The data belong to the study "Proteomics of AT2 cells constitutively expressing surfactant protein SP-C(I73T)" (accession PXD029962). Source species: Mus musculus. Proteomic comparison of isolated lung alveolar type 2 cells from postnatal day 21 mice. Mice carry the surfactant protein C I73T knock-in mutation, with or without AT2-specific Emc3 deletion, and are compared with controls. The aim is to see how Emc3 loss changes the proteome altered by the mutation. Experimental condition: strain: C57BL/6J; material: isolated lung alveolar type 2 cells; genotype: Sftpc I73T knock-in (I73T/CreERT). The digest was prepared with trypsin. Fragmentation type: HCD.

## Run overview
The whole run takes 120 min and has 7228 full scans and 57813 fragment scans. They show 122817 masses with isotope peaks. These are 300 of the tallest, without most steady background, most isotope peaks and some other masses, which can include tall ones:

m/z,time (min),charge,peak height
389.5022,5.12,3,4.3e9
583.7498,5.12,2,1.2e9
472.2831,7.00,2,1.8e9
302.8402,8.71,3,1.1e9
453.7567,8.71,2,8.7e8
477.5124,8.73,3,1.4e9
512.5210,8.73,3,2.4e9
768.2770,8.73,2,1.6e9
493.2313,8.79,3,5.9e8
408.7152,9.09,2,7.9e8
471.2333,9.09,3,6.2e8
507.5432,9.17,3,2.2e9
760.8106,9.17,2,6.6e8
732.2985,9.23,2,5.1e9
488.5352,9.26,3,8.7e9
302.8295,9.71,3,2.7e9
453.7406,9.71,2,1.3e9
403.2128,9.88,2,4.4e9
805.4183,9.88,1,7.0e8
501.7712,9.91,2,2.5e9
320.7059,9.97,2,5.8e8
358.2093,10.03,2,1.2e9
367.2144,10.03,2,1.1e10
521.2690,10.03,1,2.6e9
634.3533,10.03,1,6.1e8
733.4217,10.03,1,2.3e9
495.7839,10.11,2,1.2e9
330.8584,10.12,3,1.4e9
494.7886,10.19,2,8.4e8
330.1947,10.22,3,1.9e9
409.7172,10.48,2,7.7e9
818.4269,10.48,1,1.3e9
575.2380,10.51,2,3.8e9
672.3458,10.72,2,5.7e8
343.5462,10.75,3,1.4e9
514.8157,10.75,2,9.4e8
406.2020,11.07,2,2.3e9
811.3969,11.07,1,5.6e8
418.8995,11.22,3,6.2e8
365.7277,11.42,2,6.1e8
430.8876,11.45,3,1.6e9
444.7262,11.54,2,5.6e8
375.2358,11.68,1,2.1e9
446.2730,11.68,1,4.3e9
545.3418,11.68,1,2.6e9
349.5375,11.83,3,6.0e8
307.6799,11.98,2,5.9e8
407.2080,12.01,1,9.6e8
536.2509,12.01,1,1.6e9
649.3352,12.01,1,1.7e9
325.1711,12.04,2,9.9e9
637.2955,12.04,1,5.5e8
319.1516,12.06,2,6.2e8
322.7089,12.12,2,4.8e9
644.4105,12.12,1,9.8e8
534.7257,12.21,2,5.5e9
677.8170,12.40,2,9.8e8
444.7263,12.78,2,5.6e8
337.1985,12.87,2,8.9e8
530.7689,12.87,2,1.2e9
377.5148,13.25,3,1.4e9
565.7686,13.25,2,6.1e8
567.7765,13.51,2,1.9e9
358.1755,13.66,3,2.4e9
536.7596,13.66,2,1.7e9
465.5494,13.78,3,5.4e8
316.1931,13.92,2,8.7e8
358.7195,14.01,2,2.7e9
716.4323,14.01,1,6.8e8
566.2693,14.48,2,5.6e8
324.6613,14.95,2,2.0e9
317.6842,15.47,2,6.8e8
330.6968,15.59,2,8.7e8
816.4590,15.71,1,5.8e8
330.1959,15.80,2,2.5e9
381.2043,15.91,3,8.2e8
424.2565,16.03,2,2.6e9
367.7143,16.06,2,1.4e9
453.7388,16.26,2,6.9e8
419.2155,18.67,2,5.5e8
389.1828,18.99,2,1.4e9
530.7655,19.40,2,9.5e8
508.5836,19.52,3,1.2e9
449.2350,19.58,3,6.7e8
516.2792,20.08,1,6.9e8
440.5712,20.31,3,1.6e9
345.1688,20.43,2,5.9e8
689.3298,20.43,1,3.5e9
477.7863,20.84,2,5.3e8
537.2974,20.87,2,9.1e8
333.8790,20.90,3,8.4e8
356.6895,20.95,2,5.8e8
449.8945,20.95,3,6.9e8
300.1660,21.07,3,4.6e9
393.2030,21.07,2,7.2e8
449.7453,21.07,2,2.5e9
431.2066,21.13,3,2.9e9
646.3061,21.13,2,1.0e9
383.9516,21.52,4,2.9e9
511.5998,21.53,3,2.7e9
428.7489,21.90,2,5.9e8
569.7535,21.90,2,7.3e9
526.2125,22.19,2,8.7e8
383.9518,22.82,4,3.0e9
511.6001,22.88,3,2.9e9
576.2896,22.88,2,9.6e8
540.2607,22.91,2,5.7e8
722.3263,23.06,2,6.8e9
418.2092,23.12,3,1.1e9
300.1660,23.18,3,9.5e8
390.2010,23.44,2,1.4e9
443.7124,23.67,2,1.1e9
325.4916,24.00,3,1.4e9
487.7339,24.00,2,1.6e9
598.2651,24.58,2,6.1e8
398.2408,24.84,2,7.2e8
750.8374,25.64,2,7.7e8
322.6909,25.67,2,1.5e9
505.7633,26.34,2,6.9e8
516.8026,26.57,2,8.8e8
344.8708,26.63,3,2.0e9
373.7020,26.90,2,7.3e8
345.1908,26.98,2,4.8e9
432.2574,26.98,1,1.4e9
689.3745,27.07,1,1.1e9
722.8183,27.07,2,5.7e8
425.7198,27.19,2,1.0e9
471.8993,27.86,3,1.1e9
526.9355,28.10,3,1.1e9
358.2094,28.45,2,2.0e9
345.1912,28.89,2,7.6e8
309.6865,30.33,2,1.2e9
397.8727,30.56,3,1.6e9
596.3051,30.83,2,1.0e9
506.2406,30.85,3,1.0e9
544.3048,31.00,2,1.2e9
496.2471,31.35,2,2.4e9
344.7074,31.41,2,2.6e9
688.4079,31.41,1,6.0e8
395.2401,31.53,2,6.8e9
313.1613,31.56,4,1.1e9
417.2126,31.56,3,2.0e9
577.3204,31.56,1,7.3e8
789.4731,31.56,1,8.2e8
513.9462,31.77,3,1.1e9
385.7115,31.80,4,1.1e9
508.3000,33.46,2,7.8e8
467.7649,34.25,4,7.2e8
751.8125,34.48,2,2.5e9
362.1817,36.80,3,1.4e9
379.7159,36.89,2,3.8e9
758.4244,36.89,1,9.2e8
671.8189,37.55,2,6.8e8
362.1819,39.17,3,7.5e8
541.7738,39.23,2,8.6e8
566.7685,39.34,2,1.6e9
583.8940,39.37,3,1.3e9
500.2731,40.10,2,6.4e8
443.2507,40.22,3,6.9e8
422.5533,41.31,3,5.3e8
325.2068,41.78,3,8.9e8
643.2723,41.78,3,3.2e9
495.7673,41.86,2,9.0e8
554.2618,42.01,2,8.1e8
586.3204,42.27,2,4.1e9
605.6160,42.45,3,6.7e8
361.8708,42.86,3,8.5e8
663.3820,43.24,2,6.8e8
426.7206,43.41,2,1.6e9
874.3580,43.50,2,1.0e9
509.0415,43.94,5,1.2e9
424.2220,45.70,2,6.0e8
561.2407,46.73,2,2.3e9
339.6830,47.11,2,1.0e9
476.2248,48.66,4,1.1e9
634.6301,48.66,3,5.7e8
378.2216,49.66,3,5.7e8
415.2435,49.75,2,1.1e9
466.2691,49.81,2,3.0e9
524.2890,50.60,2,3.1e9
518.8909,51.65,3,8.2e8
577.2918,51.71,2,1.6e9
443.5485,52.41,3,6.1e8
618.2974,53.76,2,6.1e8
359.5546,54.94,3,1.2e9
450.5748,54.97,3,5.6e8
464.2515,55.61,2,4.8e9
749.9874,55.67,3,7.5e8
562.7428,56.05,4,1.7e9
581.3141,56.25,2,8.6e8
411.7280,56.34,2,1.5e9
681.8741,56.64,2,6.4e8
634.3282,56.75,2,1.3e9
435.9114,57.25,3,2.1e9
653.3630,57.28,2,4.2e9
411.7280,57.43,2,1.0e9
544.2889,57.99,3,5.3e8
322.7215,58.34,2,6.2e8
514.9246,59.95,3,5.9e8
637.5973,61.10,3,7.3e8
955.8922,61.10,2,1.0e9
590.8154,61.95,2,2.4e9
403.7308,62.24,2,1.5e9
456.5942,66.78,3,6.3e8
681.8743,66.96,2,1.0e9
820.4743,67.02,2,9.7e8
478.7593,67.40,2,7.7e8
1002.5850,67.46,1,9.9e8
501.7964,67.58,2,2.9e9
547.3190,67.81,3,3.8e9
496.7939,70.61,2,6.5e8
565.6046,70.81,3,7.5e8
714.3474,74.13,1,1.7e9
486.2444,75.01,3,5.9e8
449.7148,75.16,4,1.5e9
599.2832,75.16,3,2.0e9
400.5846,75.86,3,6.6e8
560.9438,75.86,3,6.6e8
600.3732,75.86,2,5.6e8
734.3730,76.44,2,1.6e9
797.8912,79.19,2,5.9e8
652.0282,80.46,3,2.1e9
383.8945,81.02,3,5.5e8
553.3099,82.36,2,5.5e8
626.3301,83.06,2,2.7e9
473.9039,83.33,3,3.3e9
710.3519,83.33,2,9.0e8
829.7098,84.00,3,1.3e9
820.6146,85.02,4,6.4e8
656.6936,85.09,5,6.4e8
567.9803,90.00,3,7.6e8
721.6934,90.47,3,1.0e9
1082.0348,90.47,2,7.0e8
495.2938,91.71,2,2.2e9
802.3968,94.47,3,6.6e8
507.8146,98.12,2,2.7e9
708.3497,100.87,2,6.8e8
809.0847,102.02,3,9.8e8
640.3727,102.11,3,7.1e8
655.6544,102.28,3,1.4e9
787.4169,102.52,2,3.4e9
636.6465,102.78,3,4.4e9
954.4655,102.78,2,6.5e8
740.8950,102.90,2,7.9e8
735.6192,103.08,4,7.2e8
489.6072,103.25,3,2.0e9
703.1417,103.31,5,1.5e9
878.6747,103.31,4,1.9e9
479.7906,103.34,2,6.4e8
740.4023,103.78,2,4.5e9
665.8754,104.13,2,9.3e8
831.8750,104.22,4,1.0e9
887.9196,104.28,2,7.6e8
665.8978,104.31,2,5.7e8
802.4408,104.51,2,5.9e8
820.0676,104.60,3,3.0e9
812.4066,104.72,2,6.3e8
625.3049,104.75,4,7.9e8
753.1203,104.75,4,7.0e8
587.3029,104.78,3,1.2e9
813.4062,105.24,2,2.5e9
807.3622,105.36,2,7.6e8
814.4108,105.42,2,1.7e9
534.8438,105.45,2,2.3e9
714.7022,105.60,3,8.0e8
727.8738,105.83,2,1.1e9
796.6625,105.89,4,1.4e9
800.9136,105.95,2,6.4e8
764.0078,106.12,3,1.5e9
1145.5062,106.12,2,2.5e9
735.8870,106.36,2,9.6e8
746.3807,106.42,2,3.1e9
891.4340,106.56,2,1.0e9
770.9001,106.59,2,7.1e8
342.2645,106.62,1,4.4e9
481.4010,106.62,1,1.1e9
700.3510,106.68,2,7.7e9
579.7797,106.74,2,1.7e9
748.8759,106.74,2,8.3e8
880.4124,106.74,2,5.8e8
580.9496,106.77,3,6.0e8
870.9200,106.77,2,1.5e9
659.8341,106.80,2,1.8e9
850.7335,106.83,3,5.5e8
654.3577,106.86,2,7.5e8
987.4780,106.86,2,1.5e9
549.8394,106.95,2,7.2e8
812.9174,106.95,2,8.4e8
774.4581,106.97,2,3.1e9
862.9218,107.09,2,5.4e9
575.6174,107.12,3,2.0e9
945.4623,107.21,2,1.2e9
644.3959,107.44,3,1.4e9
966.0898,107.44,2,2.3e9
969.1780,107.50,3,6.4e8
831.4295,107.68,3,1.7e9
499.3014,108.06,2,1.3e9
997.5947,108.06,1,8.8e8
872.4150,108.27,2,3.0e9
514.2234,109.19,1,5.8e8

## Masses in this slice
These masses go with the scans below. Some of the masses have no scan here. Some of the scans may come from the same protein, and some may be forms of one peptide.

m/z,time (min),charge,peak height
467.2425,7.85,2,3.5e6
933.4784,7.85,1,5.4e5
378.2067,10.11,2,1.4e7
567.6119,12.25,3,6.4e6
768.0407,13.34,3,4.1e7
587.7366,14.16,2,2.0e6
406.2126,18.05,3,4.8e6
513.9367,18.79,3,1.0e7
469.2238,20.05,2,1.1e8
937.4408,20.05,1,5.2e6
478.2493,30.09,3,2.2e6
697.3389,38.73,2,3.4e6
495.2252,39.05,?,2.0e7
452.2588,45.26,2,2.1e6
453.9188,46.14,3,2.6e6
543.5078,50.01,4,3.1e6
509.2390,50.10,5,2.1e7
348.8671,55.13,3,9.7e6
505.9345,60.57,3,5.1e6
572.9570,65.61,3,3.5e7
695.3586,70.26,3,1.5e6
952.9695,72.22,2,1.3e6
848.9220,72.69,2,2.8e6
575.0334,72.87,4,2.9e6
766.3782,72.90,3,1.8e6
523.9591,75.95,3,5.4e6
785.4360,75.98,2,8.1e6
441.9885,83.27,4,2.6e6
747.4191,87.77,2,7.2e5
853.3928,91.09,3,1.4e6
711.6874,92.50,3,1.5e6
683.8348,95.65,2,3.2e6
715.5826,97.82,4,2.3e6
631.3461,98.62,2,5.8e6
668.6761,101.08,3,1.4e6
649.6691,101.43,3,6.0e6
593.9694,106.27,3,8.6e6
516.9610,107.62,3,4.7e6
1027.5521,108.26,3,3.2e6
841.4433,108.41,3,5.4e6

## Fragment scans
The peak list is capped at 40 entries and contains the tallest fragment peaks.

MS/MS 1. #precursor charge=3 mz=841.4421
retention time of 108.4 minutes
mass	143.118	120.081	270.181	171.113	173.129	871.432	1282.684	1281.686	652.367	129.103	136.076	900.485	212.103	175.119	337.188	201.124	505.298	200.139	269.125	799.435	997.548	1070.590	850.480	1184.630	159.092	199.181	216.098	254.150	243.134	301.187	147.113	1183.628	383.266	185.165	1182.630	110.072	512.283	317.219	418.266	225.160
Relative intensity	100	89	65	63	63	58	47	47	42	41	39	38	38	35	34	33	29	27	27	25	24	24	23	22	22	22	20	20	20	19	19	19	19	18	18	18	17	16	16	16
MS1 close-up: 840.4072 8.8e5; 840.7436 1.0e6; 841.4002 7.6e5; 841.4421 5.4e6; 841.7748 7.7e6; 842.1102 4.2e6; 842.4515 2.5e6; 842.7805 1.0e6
Top candidate: GIETGAEDLEILPNGLTFFSTGLK [90%]
Protein: Serum paraoxonase/arylesterase 1 (Pon1, P52430)
Peaks accounted for:
120.081: F immonium
129.103: y1-H2O
143.118: a2
147.113: y1
171.113: b2
201.124: y4-NH3++
212.103: int PN
243.134: int IE
269.125: int PNG
317.219: y3
418.266: y4
505.298: y5
652.367: y6
799.435: y7
900.485: y8
1070.590: y10
1184.630: y11
1281.686: y12
1282.684: y12 isotope

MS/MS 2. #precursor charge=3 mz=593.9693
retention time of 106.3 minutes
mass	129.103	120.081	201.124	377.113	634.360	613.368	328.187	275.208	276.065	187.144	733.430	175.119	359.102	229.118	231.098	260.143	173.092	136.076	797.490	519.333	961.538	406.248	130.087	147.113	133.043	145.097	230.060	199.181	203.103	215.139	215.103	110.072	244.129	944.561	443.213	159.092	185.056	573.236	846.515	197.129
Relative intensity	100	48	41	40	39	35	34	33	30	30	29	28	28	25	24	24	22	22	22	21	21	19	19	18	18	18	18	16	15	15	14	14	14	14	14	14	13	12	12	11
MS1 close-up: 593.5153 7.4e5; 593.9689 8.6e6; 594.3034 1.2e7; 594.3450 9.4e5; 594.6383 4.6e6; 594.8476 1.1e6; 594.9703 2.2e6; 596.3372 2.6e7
Top candidate: C[+57.0215]DTLTEVDLVDLMKK [99%]
Protein: Carbonyl reductase [NADPH] 3 (Cbr3, Q8K354)
Peaks accounted for:
129.103: y1-H2O
130.087: y1-NH3
133.043: a1
147.113: y1
275.208: y2
276.065: b2
328.187: int VDL
359.102: b3-H2O
377.113: b3
406.248: y3
443.213: int DLVD
519.333: y4
573.236: b5-H2O
634.360: y5
733.430: y6
846.515: y7
961.538: y8

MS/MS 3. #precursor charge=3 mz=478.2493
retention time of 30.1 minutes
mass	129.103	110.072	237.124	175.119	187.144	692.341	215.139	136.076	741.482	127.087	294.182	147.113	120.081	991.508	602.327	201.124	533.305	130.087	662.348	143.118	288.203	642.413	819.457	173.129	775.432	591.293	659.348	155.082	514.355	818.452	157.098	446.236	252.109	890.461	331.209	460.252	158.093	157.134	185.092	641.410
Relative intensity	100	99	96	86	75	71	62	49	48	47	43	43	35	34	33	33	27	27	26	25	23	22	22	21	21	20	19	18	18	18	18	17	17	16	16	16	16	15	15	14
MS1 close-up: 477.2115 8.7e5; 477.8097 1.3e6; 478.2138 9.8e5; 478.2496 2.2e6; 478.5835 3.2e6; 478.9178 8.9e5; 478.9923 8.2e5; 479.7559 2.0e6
Top candidate: GPSTVTDLEETKR [99%]
Protein: AP-2 complex subunit alpha-2 (Ap2a2, P17427)
Peaks accounted for:
127.087: a2
155.082: b2
158.093: y1-NH3
175.119: y1
533.305: y4
662.348: y5
775.432: y6
890.461: y7
991.508: y8

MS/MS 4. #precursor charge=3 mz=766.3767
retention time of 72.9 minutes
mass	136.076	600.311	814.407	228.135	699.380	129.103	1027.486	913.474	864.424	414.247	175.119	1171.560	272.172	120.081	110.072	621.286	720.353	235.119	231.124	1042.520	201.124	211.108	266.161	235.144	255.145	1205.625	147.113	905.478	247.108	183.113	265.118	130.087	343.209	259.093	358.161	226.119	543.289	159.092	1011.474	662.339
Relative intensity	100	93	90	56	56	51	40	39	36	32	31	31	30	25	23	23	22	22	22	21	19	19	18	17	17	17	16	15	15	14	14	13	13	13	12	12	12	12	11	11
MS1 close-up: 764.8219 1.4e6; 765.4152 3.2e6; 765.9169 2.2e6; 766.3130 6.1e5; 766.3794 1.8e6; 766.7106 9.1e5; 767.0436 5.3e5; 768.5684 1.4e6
Top candidate: KHPDADSLYVEEVDVGEAAPR [99%]
Protein: Aminoacyl tRNA synthase complex-interacting multifunctional protein 1 (Aimp1, P31230)
Peaks accounted for:
110.072: H immonium
136.076: Y immonium
175.119: y1
183.113: int SL-H2O
201.124: int SL
235.119: int HP
255.145: y2-NH3
259.093: int EE
266.161: b2
272.172: y2
343.209: y3
358.161: int VEE
414.247: y4
543.289: y5
600.311: y6
699.380: y7
814.407: y8
864.424: b8
913.474: y9
1027.486: b9
1042.520: y10
1171.560: y11

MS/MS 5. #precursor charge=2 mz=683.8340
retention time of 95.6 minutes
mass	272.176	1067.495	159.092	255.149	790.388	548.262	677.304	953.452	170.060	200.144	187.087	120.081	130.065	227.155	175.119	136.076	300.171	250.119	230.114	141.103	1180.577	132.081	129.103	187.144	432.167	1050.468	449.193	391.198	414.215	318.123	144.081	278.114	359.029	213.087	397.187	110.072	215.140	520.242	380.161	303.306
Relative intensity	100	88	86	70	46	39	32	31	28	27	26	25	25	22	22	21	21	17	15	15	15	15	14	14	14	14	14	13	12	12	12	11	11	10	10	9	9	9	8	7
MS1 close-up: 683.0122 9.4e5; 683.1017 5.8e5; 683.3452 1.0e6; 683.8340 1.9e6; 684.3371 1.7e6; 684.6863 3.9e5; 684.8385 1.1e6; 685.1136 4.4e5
Top candidate: WINYLEVNC[+57.0215]R [99%]
Protein: Long-chain-fatty-acid--CoA ligase 4 (Acsl4, Q9QUJ7)
Peaks accounted for:
136.076: Y immonium
159.092: W immonium
175.119: y1
250.119: int NY-CO
272.176: a2
278.114: int NY
300.171: b2
318.123: y2-NH3
391.198: int INY
397.187: b3-NH3
414.215: b3
432.167: y3-NH3
449.193: y3
520.242: int NYLE
548.262: y4
677.304: y5
790.388: y6
953.452: y7
1050.468: y8-NH3
1067.495: y8
1180.577: y9

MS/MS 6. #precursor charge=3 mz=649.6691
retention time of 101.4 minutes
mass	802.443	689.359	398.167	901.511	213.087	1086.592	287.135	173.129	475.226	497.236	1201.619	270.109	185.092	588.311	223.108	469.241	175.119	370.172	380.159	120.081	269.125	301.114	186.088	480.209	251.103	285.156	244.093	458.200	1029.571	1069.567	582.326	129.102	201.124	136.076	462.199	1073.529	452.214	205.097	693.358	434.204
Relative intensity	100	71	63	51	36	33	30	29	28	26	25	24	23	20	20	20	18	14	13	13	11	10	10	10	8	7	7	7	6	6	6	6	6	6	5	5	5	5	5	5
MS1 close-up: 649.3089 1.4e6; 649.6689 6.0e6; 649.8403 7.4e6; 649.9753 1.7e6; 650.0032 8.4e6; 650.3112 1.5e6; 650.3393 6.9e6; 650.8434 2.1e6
Top candidate: TVENFVALATGEKGYGYK [60%]; alternatively none of these [40%]
Protein: Peptidyl-prolyl cis-trans isomerase C (Ppic, P30412), if the peptide is right
Peaks accounted for:
120.081: F immonium
129.102: y1-H2O
136.076: Y immonium
173.129: a2
201.124: b2
1073.529: y10

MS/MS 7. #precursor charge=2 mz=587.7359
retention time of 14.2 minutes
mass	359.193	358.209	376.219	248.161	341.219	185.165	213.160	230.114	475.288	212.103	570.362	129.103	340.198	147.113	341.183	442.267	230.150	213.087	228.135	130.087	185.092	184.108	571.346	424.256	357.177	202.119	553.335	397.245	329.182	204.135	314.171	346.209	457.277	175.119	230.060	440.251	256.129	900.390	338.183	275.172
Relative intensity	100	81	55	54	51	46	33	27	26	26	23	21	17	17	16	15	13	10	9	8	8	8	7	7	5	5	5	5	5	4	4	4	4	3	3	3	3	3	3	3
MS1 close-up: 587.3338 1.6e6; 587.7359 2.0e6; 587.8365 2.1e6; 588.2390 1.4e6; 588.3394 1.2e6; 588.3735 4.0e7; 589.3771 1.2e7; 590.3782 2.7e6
Top candidate: C[+57.0215]NSMQSEYR [90%]
Protein: Syntaxin-4 (Stx4, P70452)
Peaks accounted for:
175.119: y1
338.183: y2
900.390: y7

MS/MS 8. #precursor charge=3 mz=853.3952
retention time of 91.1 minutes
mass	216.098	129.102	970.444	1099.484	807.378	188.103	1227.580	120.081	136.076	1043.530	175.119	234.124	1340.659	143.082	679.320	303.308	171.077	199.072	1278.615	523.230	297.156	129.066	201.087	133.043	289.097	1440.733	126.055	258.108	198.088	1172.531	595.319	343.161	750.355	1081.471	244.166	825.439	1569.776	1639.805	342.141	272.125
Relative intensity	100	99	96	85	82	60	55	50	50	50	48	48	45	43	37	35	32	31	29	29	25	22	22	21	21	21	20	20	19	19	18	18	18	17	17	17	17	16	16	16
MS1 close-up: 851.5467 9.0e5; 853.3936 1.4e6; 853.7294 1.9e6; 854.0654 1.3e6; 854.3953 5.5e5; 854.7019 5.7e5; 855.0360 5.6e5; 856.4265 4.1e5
Top candidate: NTGSC[+57.0215]QEAAAEVLKEYGAGVC[+57.0215]STR [90%]
Protein: Serine palmitoyltransferase 2 (Sptlc2, P97363)
Peaks accounted for:
129.066: int GA
133.043: C(cam) immonium
136.076: Y immonium
143.082: int AA
175.119: y1
188.103: a2
198.088: b2-H2O
199.072: b2-NH3
201.087: int EA
216.098: b2
258.108: int QE
272.125: int EAA
289.097: int C[+57.0215]Q
342.141: b4-H2O
343.161: int EAAA
523.230: y4
679.320: y6
750.355: y7
807.378: y8
970.444: y9
1081.471: y10-H2O
1099.484: y10
1227.580: y11
1340.659: y12
1639.805: y15

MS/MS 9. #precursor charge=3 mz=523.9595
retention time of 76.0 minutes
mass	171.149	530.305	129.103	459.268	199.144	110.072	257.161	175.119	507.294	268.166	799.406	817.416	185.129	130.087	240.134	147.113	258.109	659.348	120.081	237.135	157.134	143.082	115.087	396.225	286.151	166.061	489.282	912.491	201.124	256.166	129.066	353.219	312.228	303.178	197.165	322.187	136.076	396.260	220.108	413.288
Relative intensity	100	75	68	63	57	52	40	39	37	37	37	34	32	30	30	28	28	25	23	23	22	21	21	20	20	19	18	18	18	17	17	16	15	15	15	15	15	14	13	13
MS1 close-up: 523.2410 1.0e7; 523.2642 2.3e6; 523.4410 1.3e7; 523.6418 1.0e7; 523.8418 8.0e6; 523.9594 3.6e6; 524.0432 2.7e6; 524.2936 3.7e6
Top candidate: VVLAAADLGTEAGVQR [99%]
Protein: Sepiapterin reductase (Spr, Q64105)
Peaks accounted for:
115.087: int AA-CO
129.066: int AG
143.082: int AA
157.134: int LA-CO
171.149: a2
175.119: y1
185.129: int LA
199.144: b2
256.166: int LAA
258.109: int AAD
286.151: y2-NH3
303.178: y2
312.228: b3
459.268: y4
530.305: y5
659.348: y6
799.406: y8-H2O
817.416: y8
912.491: y9-H2O

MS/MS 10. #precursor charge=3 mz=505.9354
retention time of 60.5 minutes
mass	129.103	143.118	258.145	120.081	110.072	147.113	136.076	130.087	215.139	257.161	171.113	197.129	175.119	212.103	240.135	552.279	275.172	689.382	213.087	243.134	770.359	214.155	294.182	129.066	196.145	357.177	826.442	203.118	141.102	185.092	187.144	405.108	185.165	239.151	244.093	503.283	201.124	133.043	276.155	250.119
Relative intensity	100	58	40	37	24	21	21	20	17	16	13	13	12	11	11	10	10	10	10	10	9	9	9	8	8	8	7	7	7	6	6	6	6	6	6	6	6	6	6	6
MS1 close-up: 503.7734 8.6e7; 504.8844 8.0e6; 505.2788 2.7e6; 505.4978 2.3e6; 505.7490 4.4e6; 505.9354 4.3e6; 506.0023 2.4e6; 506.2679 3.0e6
Top candidate: AVLENYHSVLDQK [99%]
Protein: Beta-glucuronidase (Gusb, P12265)
Peaks accounted for:
110.072: H immonium
129.103: y1-H2O
130.087: y1-NH3
136.076: Y immonium
143.118: a2
147.113: y1
171.113: b2
215.139: int LE-CO
243.134: int LE
244.093: int EN
257.161: y2-H2O
258.145: y2-NH3
275.172: y2
357.177: int LEN
503.283: y4
552.279: y9++
689.382: y6
826.442: y7

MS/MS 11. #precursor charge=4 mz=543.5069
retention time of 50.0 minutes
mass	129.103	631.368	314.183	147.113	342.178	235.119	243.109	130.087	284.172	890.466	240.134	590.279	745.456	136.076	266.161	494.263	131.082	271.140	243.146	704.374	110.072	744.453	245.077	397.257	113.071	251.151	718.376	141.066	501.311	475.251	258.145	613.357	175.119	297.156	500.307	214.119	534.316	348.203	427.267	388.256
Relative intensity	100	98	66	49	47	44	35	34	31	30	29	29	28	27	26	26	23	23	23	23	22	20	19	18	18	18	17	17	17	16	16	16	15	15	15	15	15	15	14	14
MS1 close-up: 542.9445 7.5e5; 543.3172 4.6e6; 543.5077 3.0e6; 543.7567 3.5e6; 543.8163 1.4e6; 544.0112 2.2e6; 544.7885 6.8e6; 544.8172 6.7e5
Top candidate: GTEDEVEKYSESVKDAQEK [60%]; alternatively none of these [40%]
Protein: Tropomyosin beta chain (Tpm2, P58774), if the peptide is right
Peaks accounted for:
129.103: y1-H2O
130.087: y1-NH3
131.082: a2
136.076: Y immonium
141.066: b2-H2O
147.113: y1
258.145: y2-H2O
475.251: y4
590.279: y5
718.376: y6

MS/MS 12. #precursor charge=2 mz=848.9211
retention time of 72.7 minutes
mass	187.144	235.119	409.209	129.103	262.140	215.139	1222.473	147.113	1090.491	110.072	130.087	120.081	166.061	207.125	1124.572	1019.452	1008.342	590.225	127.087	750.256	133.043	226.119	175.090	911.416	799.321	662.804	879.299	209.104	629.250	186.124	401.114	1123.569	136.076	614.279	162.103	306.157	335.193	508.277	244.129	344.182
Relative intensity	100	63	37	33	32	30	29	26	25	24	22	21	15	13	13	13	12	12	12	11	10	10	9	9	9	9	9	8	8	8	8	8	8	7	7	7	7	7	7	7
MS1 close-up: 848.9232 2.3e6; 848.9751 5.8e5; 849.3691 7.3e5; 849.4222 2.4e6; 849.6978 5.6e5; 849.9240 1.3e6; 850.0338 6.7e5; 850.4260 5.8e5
Top candidate: AMGSQVLVDC[+57.0215]STLTSK [90%]
Protein: Tumor-associated calcium signal transducer 2 (Tacstd2, Q8BGV3)
Peaks accounted for:
129.103: y1-H2O
130.087: y1-NH3
133.043: C(cam) immonium
147.113: y1
175.090: a2
335.193: y3
911.416: y8
1123.569: y10

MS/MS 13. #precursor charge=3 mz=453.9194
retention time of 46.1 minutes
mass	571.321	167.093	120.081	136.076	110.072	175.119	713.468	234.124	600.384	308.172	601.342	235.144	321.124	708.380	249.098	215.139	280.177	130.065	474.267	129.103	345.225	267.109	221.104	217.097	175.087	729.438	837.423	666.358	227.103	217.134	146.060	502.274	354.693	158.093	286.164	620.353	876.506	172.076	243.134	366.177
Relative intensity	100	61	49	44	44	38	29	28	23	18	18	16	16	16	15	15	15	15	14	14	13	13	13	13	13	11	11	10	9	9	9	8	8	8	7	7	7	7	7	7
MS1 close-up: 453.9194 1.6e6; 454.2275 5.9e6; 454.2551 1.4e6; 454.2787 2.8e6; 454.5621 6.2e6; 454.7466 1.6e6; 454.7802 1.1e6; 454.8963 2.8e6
Top candidate: ITGDPFKVQQAR [99%]
Protein: Far upstream element (FUSE) binding protein 3 (Fubp3, Q3TIX6)
Peaks accounted for:
120.081: F immonium
158.093: y1-NH3
175.119: y1
215.139: b2
502.274: y4
601.342: y5
729.438: y6
876.506: y7

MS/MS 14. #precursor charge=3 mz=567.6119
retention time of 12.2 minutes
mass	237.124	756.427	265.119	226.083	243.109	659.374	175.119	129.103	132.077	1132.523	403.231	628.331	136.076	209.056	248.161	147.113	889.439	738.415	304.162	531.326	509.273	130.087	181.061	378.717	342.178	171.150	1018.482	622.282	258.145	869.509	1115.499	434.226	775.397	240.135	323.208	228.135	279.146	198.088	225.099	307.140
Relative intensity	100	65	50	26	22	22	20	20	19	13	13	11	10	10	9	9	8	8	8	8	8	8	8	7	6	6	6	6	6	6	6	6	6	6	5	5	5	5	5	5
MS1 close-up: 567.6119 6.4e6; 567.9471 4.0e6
Top candidate: NQVVQNENDEKVER [99%]
Protein: Meiosis-specific nuclear structural protein 1 (Mns1, Q61884)
Peaks accounted for:
175.119: y1
225.099: b2-H2O
226.083: b2-NH3
243.109: b2
304.162: y2
342.178: b3
403.231: y3
531.326: y4
622.282: y10-NH3++
775.397: y6
889.439: y7
1018.482: y8
1115.499: y9-NH3
1132.523: y9
Another precursor seems to contribute: TYIPPKGETK (2+), giving y1 147.113, y2 248.161, b2 265.119, y4 434.226, y6 659.374, y7 756.427, y8 869.509

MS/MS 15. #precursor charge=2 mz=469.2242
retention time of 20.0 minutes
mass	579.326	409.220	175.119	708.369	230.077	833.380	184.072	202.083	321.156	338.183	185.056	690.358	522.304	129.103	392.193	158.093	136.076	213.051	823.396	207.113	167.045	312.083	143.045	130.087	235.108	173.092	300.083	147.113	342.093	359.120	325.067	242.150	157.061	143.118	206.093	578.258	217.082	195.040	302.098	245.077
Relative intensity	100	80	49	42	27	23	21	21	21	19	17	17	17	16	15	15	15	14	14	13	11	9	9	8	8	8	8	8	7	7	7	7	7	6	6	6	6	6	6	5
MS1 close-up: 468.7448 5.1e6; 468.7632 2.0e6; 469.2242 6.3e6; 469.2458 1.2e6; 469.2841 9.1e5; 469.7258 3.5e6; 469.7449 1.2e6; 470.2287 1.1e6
Top candidate: NDEGIAYR [99%]
Protein: Peroxiredoxin-2 (Prdx2, Q61171)
Peaks accounted for:
136.076: Y immonium
158.093: y1-NH3
175.119: y1
202.083: a2
207.113: int AY-CO
213.051: b2-NH3
217.082: int DE-CO
230.077: b2
235.108: int AY
242.150: int GIA
245.077: int DE
302.098: int DEG
321.156: y2-NH3
338.183: y2
342.093: b3-NH3
359.120: b3
392.193: y3-NH3
409.220: y3
522.304: y4
579.326: y5
690.358: y6-H2O
708.369: y6
823.396: y7

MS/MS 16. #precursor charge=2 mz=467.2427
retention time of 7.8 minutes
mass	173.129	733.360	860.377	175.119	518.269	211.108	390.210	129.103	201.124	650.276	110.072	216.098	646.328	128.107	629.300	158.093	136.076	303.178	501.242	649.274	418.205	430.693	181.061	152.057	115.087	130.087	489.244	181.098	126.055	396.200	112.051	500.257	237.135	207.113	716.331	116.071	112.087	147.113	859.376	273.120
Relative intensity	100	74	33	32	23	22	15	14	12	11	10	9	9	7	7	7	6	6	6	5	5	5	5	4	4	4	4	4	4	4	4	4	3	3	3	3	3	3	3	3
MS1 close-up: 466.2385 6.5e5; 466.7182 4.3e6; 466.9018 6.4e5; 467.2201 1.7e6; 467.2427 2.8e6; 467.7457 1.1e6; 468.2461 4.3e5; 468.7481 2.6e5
Top candidate: SISQQSGAR [99%]
Protein: Far upstream element-binding protein 1 (Fubp1, Q91WJ8)
Peaks accounted for:
112.087: R-NH3 immonium
158.093: y1-NH3
173.129: a2
175.119: y1
201.124: b2
216.098: int SQ
273.120: int QSG
303.178: y3
390.210: y4
500.257: y5-H2O
501.242: y5-NH3
518.269: y5
629.300: y6-NH3
646.328: y6
716.331: y7-NH3
733.360: y7

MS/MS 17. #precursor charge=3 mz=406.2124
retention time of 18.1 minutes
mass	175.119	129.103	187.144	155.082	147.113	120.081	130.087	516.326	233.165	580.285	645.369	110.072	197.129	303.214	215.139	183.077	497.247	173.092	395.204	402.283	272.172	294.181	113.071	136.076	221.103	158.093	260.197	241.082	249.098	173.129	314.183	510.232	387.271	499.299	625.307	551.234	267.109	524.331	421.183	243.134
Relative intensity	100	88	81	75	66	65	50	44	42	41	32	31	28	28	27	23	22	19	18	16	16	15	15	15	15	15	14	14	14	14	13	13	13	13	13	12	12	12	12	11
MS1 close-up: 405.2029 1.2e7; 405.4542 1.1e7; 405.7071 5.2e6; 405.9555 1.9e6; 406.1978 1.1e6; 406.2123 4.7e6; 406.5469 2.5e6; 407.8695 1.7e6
Top candidate: EAEELENVKR [99%]
Protein: Uncharacterized protein C7orf57 homolog (Gm11992, Q5SS90)
Peaks accounted for:
158.093: y1-NH3
173.092: a2
175.119: y1
183.077: b2-H2O
303.214: y2
314.183: y5-H2O++
402.283: y3
499.299: y4-NH3
516.326: y4
645.369: y5

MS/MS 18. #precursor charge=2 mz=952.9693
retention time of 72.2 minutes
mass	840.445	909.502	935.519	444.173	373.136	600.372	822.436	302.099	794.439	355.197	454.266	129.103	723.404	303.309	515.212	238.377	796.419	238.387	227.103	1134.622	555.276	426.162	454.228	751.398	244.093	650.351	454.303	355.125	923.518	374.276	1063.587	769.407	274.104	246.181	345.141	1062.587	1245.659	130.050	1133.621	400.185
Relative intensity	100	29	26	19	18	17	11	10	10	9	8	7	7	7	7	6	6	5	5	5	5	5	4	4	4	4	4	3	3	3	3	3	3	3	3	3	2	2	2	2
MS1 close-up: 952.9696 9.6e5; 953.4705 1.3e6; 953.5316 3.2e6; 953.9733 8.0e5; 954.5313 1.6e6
Top candidate: [+42.0106]-SGDAAAEQAAEYVPEKVK [99%]
Protein: Cleavage stimulation factor subunit 3 (Cstf3, Q99LI7)
Peaks accounted for:
129.103: y1-H2O
130.050: b1
244.093: int GDA
246.181: y2
274.104: a3
302.099: b3
345.141: a4
355.125: b4-H2O
355.197: int PEK
373.136: b4
374.276: y3
400.185: int AAEQ
426.162: b5-H2O
444.173: b5
454.266: int VPEK
515.212: b6
600.372: y5
1062.587: y9
1063.587: y9 isotope
1133.621: y10

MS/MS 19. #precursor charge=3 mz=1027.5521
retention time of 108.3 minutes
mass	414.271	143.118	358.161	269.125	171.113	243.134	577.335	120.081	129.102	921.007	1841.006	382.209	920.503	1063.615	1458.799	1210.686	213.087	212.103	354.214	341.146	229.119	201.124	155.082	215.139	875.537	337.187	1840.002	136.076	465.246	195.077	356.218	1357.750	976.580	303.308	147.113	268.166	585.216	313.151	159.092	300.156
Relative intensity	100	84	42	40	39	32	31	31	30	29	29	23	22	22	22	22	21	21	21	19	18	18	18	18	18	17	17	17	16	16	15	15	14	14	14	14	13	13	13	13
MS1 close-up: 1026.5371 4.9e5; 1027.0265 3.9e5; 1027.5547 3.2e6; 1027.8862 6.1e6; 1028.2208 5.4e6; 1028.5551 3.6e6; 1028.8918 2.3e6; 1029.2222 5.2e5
Compared with scan 1, this peptide measures about 558.33 Da heavier. The peaks in common include that scan's b2 and y1. Shifted by that mass: scan 1's y3 to 875.537 (y8 here), y4 to 976.580 (y9 here), y5 to 1063.615 (y10 here), y6 to 1210.686 (y11 here), y7 to 1357.750 (y12 here).
Top candidate: GIETGAEDLEILPNGLTFFSTGLKYPGIK [90%]
Protein: Serum paraoxonase/arylesterase 1 (Pon1, P52430)
Peaks accounted for:
120.081: F immonium
129.102: y1-H2O
136.076: Y immonium
143.118: a2
147.113: y1
155.082: int PG
171.113: b2
201.124: int DL-CO
212.103: int PN
215.139: int LT
229.119: int DL
243.134: int IE
268.166: int PGI
269.125: int PNG
300.156: b3
356.218: int LEI
358.161: int EDL
382.209: int LPNG
414.271: y4
577.335: y5
875.537: y8
920.503: y17++
921.007: y17++ isotope
976.580: y9
1063.615: y10
1210.686: y11
1357.750: y12
1458.799: y13
1840.002: y17
1841.006: y17 isotope

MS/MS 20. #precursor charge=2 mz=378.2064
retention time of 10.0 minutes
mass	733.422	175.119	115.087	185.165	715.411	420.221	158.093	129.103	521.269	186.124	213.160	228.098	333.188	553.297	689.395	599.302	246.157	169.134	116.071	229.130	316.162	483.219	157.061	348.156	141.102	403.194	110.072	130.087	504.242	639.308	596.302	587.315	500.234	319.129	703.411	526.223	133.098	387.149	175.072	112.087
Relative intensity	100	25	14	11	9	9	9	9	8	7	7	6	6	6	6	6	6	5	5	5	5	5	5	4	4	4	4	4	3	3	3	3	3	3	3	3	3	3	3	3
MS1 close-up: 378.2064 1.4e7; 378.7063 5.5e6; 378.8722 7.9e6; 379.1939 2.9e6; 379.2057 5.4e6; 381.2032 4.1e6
Top candidate: VPEPSAR [90%]
Protein: MISP family member 3 (Misp3, A0A087WQ89)
Peaks accounted for:
112.087: R-NH3 immonium
158.093: y1-NH3
169.134: a2
175.119: y1
229.130: y2-NH3
246.157: y2
316.162: y3-NH3
333.188: y3
639.308: y6-NH3

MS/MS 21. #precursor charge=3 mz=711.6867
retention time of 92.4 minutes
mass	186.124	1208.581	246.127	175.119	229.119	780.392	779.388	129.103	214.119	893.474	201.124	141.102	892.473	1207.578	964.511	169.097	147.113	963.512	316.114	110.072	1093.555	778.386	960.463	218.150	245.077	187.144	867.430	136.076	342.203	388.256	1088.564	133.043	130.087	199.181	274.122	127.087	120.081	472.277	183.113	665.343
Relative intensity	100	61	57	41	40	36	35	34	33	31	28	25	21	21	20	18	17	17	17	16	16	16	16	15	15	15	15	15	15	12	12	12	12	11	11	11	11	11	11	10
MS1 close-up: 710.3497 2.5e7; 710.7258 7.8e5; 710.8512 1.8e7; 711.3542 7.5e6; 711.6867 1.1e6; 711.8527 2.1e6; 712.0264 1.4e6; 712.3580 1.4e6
Top candidate: IDLLDDSC[+57.0215]IKNEEAEGLAK [90%]
Protein: Ras-related protein Rab-23 (Rab23, P35288)
Peaks accounted for:
129.103: y1-H2O
130.087: y1-NH3
133.043: C(cam) immonium
147.113: y1
201.124: a2
218.150: y2
229.119: b2
342.203: b3
388.256: y4
960.463: y9
1088.564: y10

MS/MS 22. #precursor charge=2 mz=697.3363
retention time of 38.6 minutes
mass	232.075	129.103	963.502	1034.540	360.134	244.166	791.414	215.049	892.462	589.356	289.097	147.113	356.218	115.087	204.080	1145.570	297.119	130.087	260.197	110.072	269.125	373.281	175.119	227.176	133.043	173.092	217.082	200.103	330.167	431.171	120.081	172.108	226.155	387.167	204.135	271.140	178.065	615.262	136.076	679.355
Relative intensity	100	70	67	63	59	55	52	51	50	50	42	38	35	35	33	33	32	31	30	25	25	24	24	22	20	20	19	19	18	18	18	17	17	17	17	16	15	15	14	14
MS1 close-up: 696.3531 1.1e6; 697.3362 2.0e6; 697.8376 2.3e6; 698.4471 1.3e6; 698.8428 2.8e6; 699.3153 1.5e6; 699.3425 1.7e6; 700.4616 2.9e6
Top candidate: AC[+57.0215]QAATSDSELLK [99%]
Protein: Talin-2 (Tln2, Q71LX4)
Peaks accounted for:
129.103: y1-H2O
130.087: y1-NH3
133.043: C(cam) immonium
147.113: y1
172.108: int QA-CO
173.092: int AT
200.103: int QA
204.080: a2
217.082: int SE
227.176: int LL
232.075: b2
260.197: y2
271.140: int QAA
289.097: int C[+57.0215]Q
330.167: int SEL
356.218: int ELL
360.134: b3
373.281: y3
431.171: b4
589.356: y5
791.414: y7
892.462: y8
963.502: y9
1034.540: y10
1145.570: y11-NH3

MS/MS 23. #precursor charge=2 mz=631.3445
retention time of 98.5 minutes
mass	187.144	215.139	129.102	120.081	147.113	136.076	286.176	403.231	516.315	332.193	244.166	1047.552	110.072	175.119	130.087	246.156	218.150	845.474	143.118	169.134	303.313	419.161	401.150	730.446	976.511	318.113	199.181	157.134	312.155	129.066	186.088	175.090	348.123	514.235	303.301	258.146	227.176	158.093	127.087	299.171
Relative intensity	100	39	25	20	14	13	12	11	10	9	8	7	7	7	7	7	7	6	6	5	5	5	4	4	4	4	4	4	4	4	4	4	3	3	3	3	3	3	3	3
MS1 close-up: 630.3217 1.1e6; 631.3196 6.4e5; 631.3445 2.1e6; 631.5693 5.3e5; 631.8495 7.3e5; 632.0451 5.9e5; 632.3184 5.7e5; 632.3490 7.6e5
Top candidate: TLAMDTILANAK [99%]
Protein: Glucosamine-6-phosphate deaminase 2 (Gnpda2, Q9CRC9)
Peaks accounted for:
129.102: y1-H2O
130.087: y1-NH3
147.113: y1
158.093: int AN-CO
186.088: int AN
187.144: a2
199.181: int IL-CO
215.139: b2
218.150: y2
227.176: int IL
286.176: b3
299.171: int LAN
318.113: int AMD
332.193: y3
348.123: int MDT
403.231: y4
419.161: int AMDT
514.235: b5-H2O
516.315: y5
730.446: y7
845.474: y8
976.511: y9
1047.552: y10

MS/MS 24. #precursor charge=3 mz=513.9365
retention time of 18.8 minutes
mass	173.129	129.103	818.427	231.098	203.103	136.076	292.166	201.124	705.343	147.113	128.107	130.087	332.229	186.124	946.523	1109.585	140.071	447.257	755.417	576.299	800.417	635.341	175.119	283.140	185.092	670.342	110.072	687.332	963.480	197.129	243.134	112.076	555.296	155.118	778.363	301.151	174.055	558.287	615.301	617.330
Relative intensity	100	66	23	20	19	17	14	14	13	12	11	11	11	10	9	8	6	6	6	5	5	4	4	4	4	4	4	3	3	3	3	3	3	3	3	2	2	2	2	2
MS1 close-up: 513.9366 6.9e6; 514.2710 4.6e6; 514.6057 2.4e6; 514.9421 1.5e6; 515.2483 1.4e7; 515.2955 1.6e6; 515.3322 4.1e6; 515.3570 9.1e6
Top candidate: TVTEYKIEEDGKK [99%]
Protein: Eukaryotic translation initiation factor 3 subunit G (Eif3g, Q9Z1D1)
Peaks accounted for:
129.103: y1-H2O
130.087: y1-NH3
136.076: Y immonium
147.113: y1
173.129: a2
186.124: int GK
201.124: b2
203.103: int TE-CO
231.098: int TE
243.134: int IE
292.166: int YK
301.151: int DGK
332.229: y3
447.257: y4
555.296: y9++
558.287: y5-H2O
576.299: y5
670.342: y11++
687.332: y6-H2O
705.343: y6
800.417: y7-H2O
818.427: y7
946.523: y8
1109.585: y9

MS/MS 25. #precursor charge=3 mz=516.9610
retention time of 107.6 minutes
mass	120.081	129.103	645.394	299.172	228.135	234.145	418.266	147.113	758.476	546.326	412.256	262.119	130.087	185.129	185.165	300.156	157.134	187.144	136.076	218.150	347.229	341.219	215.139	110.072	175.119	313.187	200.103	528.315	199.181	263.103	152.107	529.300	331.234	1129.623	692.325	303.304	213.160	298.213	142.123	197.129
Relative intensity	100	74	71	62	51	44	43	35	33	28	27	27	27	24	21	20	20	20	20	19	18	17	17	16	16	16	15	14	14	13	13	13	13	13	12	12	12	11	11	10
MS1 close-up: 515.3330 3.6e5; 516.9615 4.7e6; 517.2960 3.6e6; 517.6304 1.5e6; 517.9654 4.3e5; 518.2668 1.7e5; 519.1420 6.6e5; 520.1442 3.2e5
Top candidate: LTTDFNVIVQALSK [99%]
Protein: Lupus La protein homolog (Ssb, P32067)
Peaks accounted for:
120.081: F immonium
129.103: y1-H2O
130.087: y1-NH3
147.113: y1
157.134: int AL-CO
185.129: int AL
185.165: int VI-CO
187.144: a2
197.129: b2-H2O
200.103: int QA
213.160: int VI
215.139: b2
228.135: int VQ
234.145: y2
262.119: int FN
263.103: int DF
299.172: int VQA
313.187: int QAL
341.219: int IVQ
347.229: y3
412.256: int IVQA
418.266: y4
528.315: y5-H2O
529.300: y5-NH3
546.326: y5
645.394: y6
692.325: b6
758.476: y7

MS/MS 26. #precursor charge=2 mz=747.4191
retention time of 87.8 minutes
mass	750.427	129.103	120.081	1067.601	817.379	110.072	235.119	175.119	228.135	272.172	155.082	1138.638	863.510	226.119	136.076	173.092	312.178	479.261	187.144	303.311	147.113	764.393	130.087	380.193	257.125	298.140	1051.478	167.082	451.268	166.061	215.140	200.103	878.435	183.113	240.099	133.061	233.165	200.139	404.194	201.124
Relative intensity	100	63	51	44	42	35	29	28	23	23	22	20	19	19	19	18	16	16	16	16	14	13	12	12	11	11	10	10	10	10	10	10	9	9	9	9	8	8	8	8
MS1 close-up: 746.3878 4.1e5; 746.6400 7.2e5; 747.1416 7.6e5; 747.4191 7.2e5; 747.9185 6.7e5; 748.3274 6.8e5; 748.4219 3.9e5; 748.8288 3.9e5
Top candidate: GAVQAGFLPGPAGVPR [90%]
Protein: Exocyst complex component 8 (Exoc8, Q6PGF7)
Peaks accounted for:
120.081: F immonium
175.119: y1
200.139: a3
226.119: int GPA
228.135: b3
257.125: int QAG
272.172: y2
380.193: int PGPAG
404.194: int QAGF
479.261: int PGPAGV
750.427: y8
863.510: y9
1067.601: y11
1138.638: y12

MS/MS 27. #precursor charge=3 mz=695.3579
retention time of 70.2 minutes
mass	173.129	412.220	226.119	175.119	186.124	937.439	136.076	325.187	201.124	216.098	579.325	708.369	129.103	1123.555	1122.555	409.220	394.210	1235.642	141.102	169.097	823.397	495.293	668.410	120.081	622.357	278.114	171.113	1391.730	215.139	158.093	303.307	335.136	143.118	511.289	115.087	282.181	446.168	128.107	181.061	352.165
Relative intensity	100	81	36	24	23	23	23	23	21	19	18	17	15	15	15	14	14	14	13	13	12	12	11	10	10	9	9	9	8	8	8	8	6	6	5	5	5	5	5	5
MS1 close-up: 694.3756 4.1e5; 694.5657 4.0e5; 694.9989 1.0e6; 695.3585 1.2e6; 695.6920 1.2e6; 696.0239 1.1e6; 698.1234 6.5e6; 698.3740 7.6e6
Compared with scan 15, this peptide measures about 1146.62 Da heavier. The peaks in common include scan 15's y1, y3, y5, y6 and y7.
Top candidate: SLSQNYGVLK[+57.0215]NDEGIAYR [90%]
Protein: Peroxiredoxin-2 (Prdx2, Q61171)
Peaks accounted for:
136.076: Y immonium
143.118: int GI-CO
158.093: y1-NH3
171.113: int GI
173.129: a2
175.119: y1
201.124: b2
216.098: int SQ
278.114: int NY
335.136: int NYG
409.220: y3
579.325: y5
708.369: y6
823.397: y7
937.439: y8
1122.555: y9
1123.555: y9 isotope
1235.642: y10
1391.730: y12

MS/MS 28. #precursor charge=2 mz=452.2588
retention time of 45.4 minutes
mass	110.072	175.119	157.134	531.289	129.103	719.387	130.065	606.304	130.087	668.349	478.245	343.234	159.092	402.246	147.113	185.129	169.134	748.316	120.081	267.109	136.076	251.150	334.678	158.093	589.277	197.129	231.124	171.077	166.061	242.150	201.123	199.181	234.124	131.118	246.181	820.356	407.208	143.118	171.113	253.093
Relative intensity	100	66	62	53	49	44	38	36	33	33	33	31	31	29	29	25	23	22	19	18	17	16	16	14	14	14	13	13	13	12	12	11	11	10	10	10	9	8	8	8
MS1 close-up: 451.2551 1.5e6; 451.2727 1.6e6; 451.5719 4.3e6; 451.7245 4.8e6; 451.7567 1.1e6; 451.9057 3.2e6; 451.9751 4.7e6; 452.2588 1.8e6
Top candidate: AILQATMR [95%]
Protein: Aminoacyl tRNA synthase complex-interacting multifunctional protein 1 (Aimp1, P31230)
Peaks accounted for:
157.134: a2
158.093: y1-NH3
175.119: y1
185.129: b2
407.208: y3
478.245: y4
589.277: y5-NH3
606.304: y5
719.387: y6

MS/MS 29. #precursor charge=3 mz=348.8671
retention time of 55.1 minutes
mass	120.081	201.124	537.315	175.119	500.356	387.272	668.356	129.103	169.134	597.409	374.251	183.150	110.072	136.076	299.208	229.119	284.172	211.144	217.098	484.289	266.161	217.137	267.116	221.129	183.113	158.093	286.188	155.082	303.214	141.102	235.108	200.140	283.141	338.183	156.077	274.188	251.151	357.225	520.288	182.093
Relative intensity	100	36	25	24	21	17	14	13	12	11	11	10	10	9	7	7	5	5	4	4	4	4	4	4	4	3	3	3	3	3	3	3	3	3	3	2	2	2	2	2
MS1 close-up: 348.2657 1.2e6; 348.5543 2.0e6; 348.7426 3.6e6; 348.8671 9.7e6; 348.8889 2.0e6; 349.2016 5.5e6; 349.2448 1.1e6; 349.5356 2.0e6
Top candidate: QATFLSLHK [90%]
Protein: Death domain-containing protein CRADD (Cradd, O88843)
Peaks accounted for:
110.072: H immonium
120.081: F immonium
129.103: y1-H2O
182.093: b2-H2O
266.161: y2-H2O
283.141: b3-H2O
284.172: y2
338.183: int SLH
484.289: y4

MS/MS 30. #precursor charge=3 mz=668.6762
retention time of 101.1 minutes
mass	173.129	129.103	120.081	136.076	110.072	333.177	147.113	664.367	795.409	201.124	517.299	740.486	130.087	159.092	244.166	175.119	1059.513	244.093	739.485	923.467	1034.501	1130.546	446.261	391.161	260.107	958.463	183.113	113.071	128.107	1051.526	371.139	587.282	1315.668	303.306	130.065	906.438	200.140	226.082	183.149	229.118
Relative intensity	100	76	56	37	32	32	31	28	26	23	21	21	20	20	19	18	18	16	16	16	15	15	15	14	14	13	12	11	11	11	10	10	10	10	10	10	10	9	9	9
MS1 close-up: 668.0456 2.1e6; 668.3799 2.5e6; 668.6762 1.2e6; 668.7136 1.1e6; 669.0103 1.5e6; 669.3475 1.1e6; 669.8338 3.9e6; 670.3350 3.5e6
Top candidate: TVENFVALATGEK[+57.0215]GYGYK [35%]; alternatively none of these [65%]
Protein: Peptidyl-prolyl cis-trans isomerase C (Ppic, P30412), if the peptide is right
Peaks accounted for:
120.081: F immonium
129.103: y1-H2O
130.087: y1-NH3
136.076: Y immonium
147.113: y1
173.129: a2
183.113: b2-H2O
201.124: b2
391.161: int ENF
587.282: y5
958.463: y8
1059.513: y9
1130.546: y10

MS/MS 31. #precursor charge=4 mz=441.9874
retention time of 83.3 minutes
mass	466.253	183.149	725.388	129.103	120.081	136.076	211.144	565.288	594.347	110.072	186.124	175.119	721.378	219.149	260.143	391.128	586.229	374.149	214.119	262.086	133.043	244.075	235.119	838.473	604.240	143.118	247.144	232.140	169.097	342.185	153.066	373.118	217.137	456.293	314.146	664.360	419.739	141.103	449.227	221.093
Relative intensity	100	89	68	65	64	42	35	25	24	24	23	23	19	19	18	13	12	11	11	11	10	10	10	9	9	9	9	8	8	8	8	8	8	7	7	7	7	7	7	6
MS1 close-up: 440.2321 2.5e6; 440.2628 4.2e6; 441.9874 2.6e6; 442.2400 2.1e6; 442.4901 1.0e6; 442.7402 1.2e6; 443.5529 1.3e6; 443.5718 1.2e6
Top candidate: NVC[+57.0215]TELLPIMKPHGR [99%]
Protein: Carbonyl reductase [NADPH] 3 (Cbr3, Q8K354)
Peaks accounted for:
110.072: H immonium
133.043: C(cam) immonium
175.119: y1
186.124: a2
214.119: b2
232.140: y2
342.185: int PIM
373.118: int C[+57.0215]TE-H2O
374.149: b3
391.128: int C[+57.0215]TE
419.739: y7++
449.227: y4-NH3
466.253: y4
586.229: b5-H2O
594.347: y5
604.240: b5
725.388: y6
838.473: y7

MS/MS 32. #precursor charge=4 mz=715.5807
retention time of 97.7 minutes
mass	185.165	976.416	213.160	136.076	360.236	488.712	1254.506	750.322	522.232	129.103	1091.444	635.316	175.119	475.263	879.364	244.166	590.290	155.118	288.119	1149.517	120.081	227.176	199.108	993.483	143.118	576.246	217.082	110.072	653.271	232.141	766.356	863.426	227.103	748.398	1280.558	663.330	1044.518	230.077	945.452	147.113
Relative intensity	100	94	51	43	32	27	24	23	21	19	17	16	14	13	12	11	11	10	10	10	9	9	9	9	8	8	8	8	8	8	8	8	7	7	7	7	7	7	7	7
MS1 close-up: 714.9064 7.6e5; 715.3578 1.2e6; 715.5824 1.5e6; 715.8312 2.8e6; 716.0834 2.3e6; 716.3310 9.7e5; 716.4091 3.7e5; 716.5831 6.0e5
Top candidate: LVMPSEHAILDNDGLYDPEC[+57.0215]DDKGR [90%]
Protein: Tumor-associated calcium signal transducer 2 (Tacstd2, Q8BGV3)
Peaks accounted for:
110.072: H immonium
136.076: Y immonium
175.119: y1
185.165: a2
199.108: int PE-CO
213.160: b2
217.082: int SE
227.103: int PE
227.176: int IL
230.077: int DN
232.141: y2
360.236: y3
475.263: y4
488.712: y8++
522.232: int PSEHA
590.290: y5
635.316: int PSEHAI
750.322: y6
879.364: y7
976.416: y8
1091.444: y9
1254.506: y10

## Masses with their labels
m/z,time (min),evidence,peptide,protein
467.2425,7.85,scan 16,SISQQSGAR,Fubp1
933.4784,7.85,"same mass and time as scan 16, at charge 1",SISQQSGAR,Fubp1
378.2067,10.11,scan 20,VPEPSAR,Misp3
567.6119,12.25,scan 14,NQVVQNENDEKVER,Mns1
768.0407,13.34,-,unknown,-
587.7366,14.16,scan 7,C[+57.0215]NSMQSEYR,Stx4
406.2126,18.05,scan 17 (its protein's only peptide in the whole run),EAEELENVKR,Gm11992 (rests on one peptide)
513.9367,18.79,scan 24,TVTEYKIEEDGKK,Eif3g
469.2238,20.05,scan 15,NDEGIAYR,Prdx2
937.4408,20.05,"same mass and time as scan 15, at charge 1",NDEGIAYR,Prdx2
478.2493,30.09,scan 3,GPSTVTDLEETKR,Ap2a2
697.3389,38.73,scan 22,AC[+57.0215]QAATSDSELLK,Tln2
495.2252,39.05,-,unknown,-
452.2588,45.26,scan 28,AILQATMR,Aimp1
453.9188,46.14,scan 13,ITGDPFKVQQAR,Fubp3
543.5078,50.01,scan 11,GTEDEVEKYSESVKDAQEK (uncertain),"Tpm2, if the peptide is right"
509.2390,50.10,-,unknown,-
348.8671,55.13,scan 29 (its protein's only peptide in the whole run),QATFLSLHK,Cradd (rests on one peptide)
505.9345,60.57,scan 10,AVLENYHSVLDQK,Gusb
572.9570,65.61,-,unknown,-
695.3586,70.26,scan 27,SLSQNYGVLK[+57.0215]NDEGIAYR,Prdx2
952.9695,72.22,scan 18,[+42.0106]-SGDAAAEQAAEYVPEKVK,Cstf3
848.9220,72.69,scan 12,AMGSQVLVDC[+57.0215]STLTSK,Tacstd2
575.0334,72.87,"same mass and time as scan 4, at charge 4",KHPDADSLYVEEVDVGEAAPR,Aimp1
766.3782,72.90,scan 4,KHPDADSLYVEEVDVGEAAPR,Aimp1
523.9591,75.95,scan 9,VVLAAADLGTEAGVQR,Spr
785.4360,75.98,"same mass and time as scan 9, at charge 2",VVLAAADLGTEAGVQR,Spr
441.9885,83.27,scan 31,NVC[+57.0215]TELLPIMKPHGR,Cbr3
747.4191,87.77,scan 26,GAVQAGFLPGPAGVPR,Exoc8
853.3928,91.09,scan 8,NTGSC[+57.0215]QEAAAEVLKEYGAGVC[+57.0215]STR,Sptlc2
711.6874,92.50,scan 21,IDLLDDSC[+57.0215]IKNEEAEGLAK,Rab23
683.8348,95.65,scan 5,WINYLEVNC[+57.0215]R,Acsl4
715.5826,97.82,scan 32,LVMPSEHAILDNDGLYDPEC[+57.0215]DDKGR,Tacstd2
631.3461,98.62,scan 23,TLAMDTILANAK,Gnpda2
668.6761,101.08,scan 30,TVENFVALATGEK[+57.0215]GYGYK (only a guess),"Ppic, if the peptide is right"
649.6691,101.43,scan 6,TVENFVALATGEKGYGYK (uncertain),"Ppic, if the peptide is right"
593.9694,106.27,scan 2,C[+57.0215]DTLTEVDLVDLMKK,Cbr3
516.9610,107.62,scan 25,LTTDFNVIVQALSK,Ssb
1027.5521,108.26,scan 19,GIETGAEDLEILPNGLTFFSTGLKYPGIK,Pon1
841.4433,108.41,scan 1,GIETGAEDLEILPNGLTFFSTGLK,Pon1

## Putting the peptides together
- Scans 1 and 19: 2 peptides of Serum paraoxonase/arylesterase 1 (Pon1, P52430). These scans cover residues 47-75 of its 355 residues.
- Scans 2 and 31: 2 peptides of Carbonyl reductase [NADPH] 3 (Cbr3, Q8K354). These scans cover residues 120-134 and 160-174 of its 277 residues.
- Scans 4 and 28: 2 peptides of Aminoacyl tRNA synthase complex-interacting multifunctional protein 1 (Aimp1, P31230). These scans cover residues 36-43 and 165-185 of its 310 residues.
- Scans 12 and 32: 2 peptides of Tumor-associated calcium signal transducer 2 (Tacstd2, Q8BGV3). These scans cover residues 51-66 and 83-107 of its 317 residues.
- Scans 15 and 27: 2 peptides of Peroxiredoxin-2 (Prdx2, Q61171). These scans cover residues 110-127 of its 198 residues.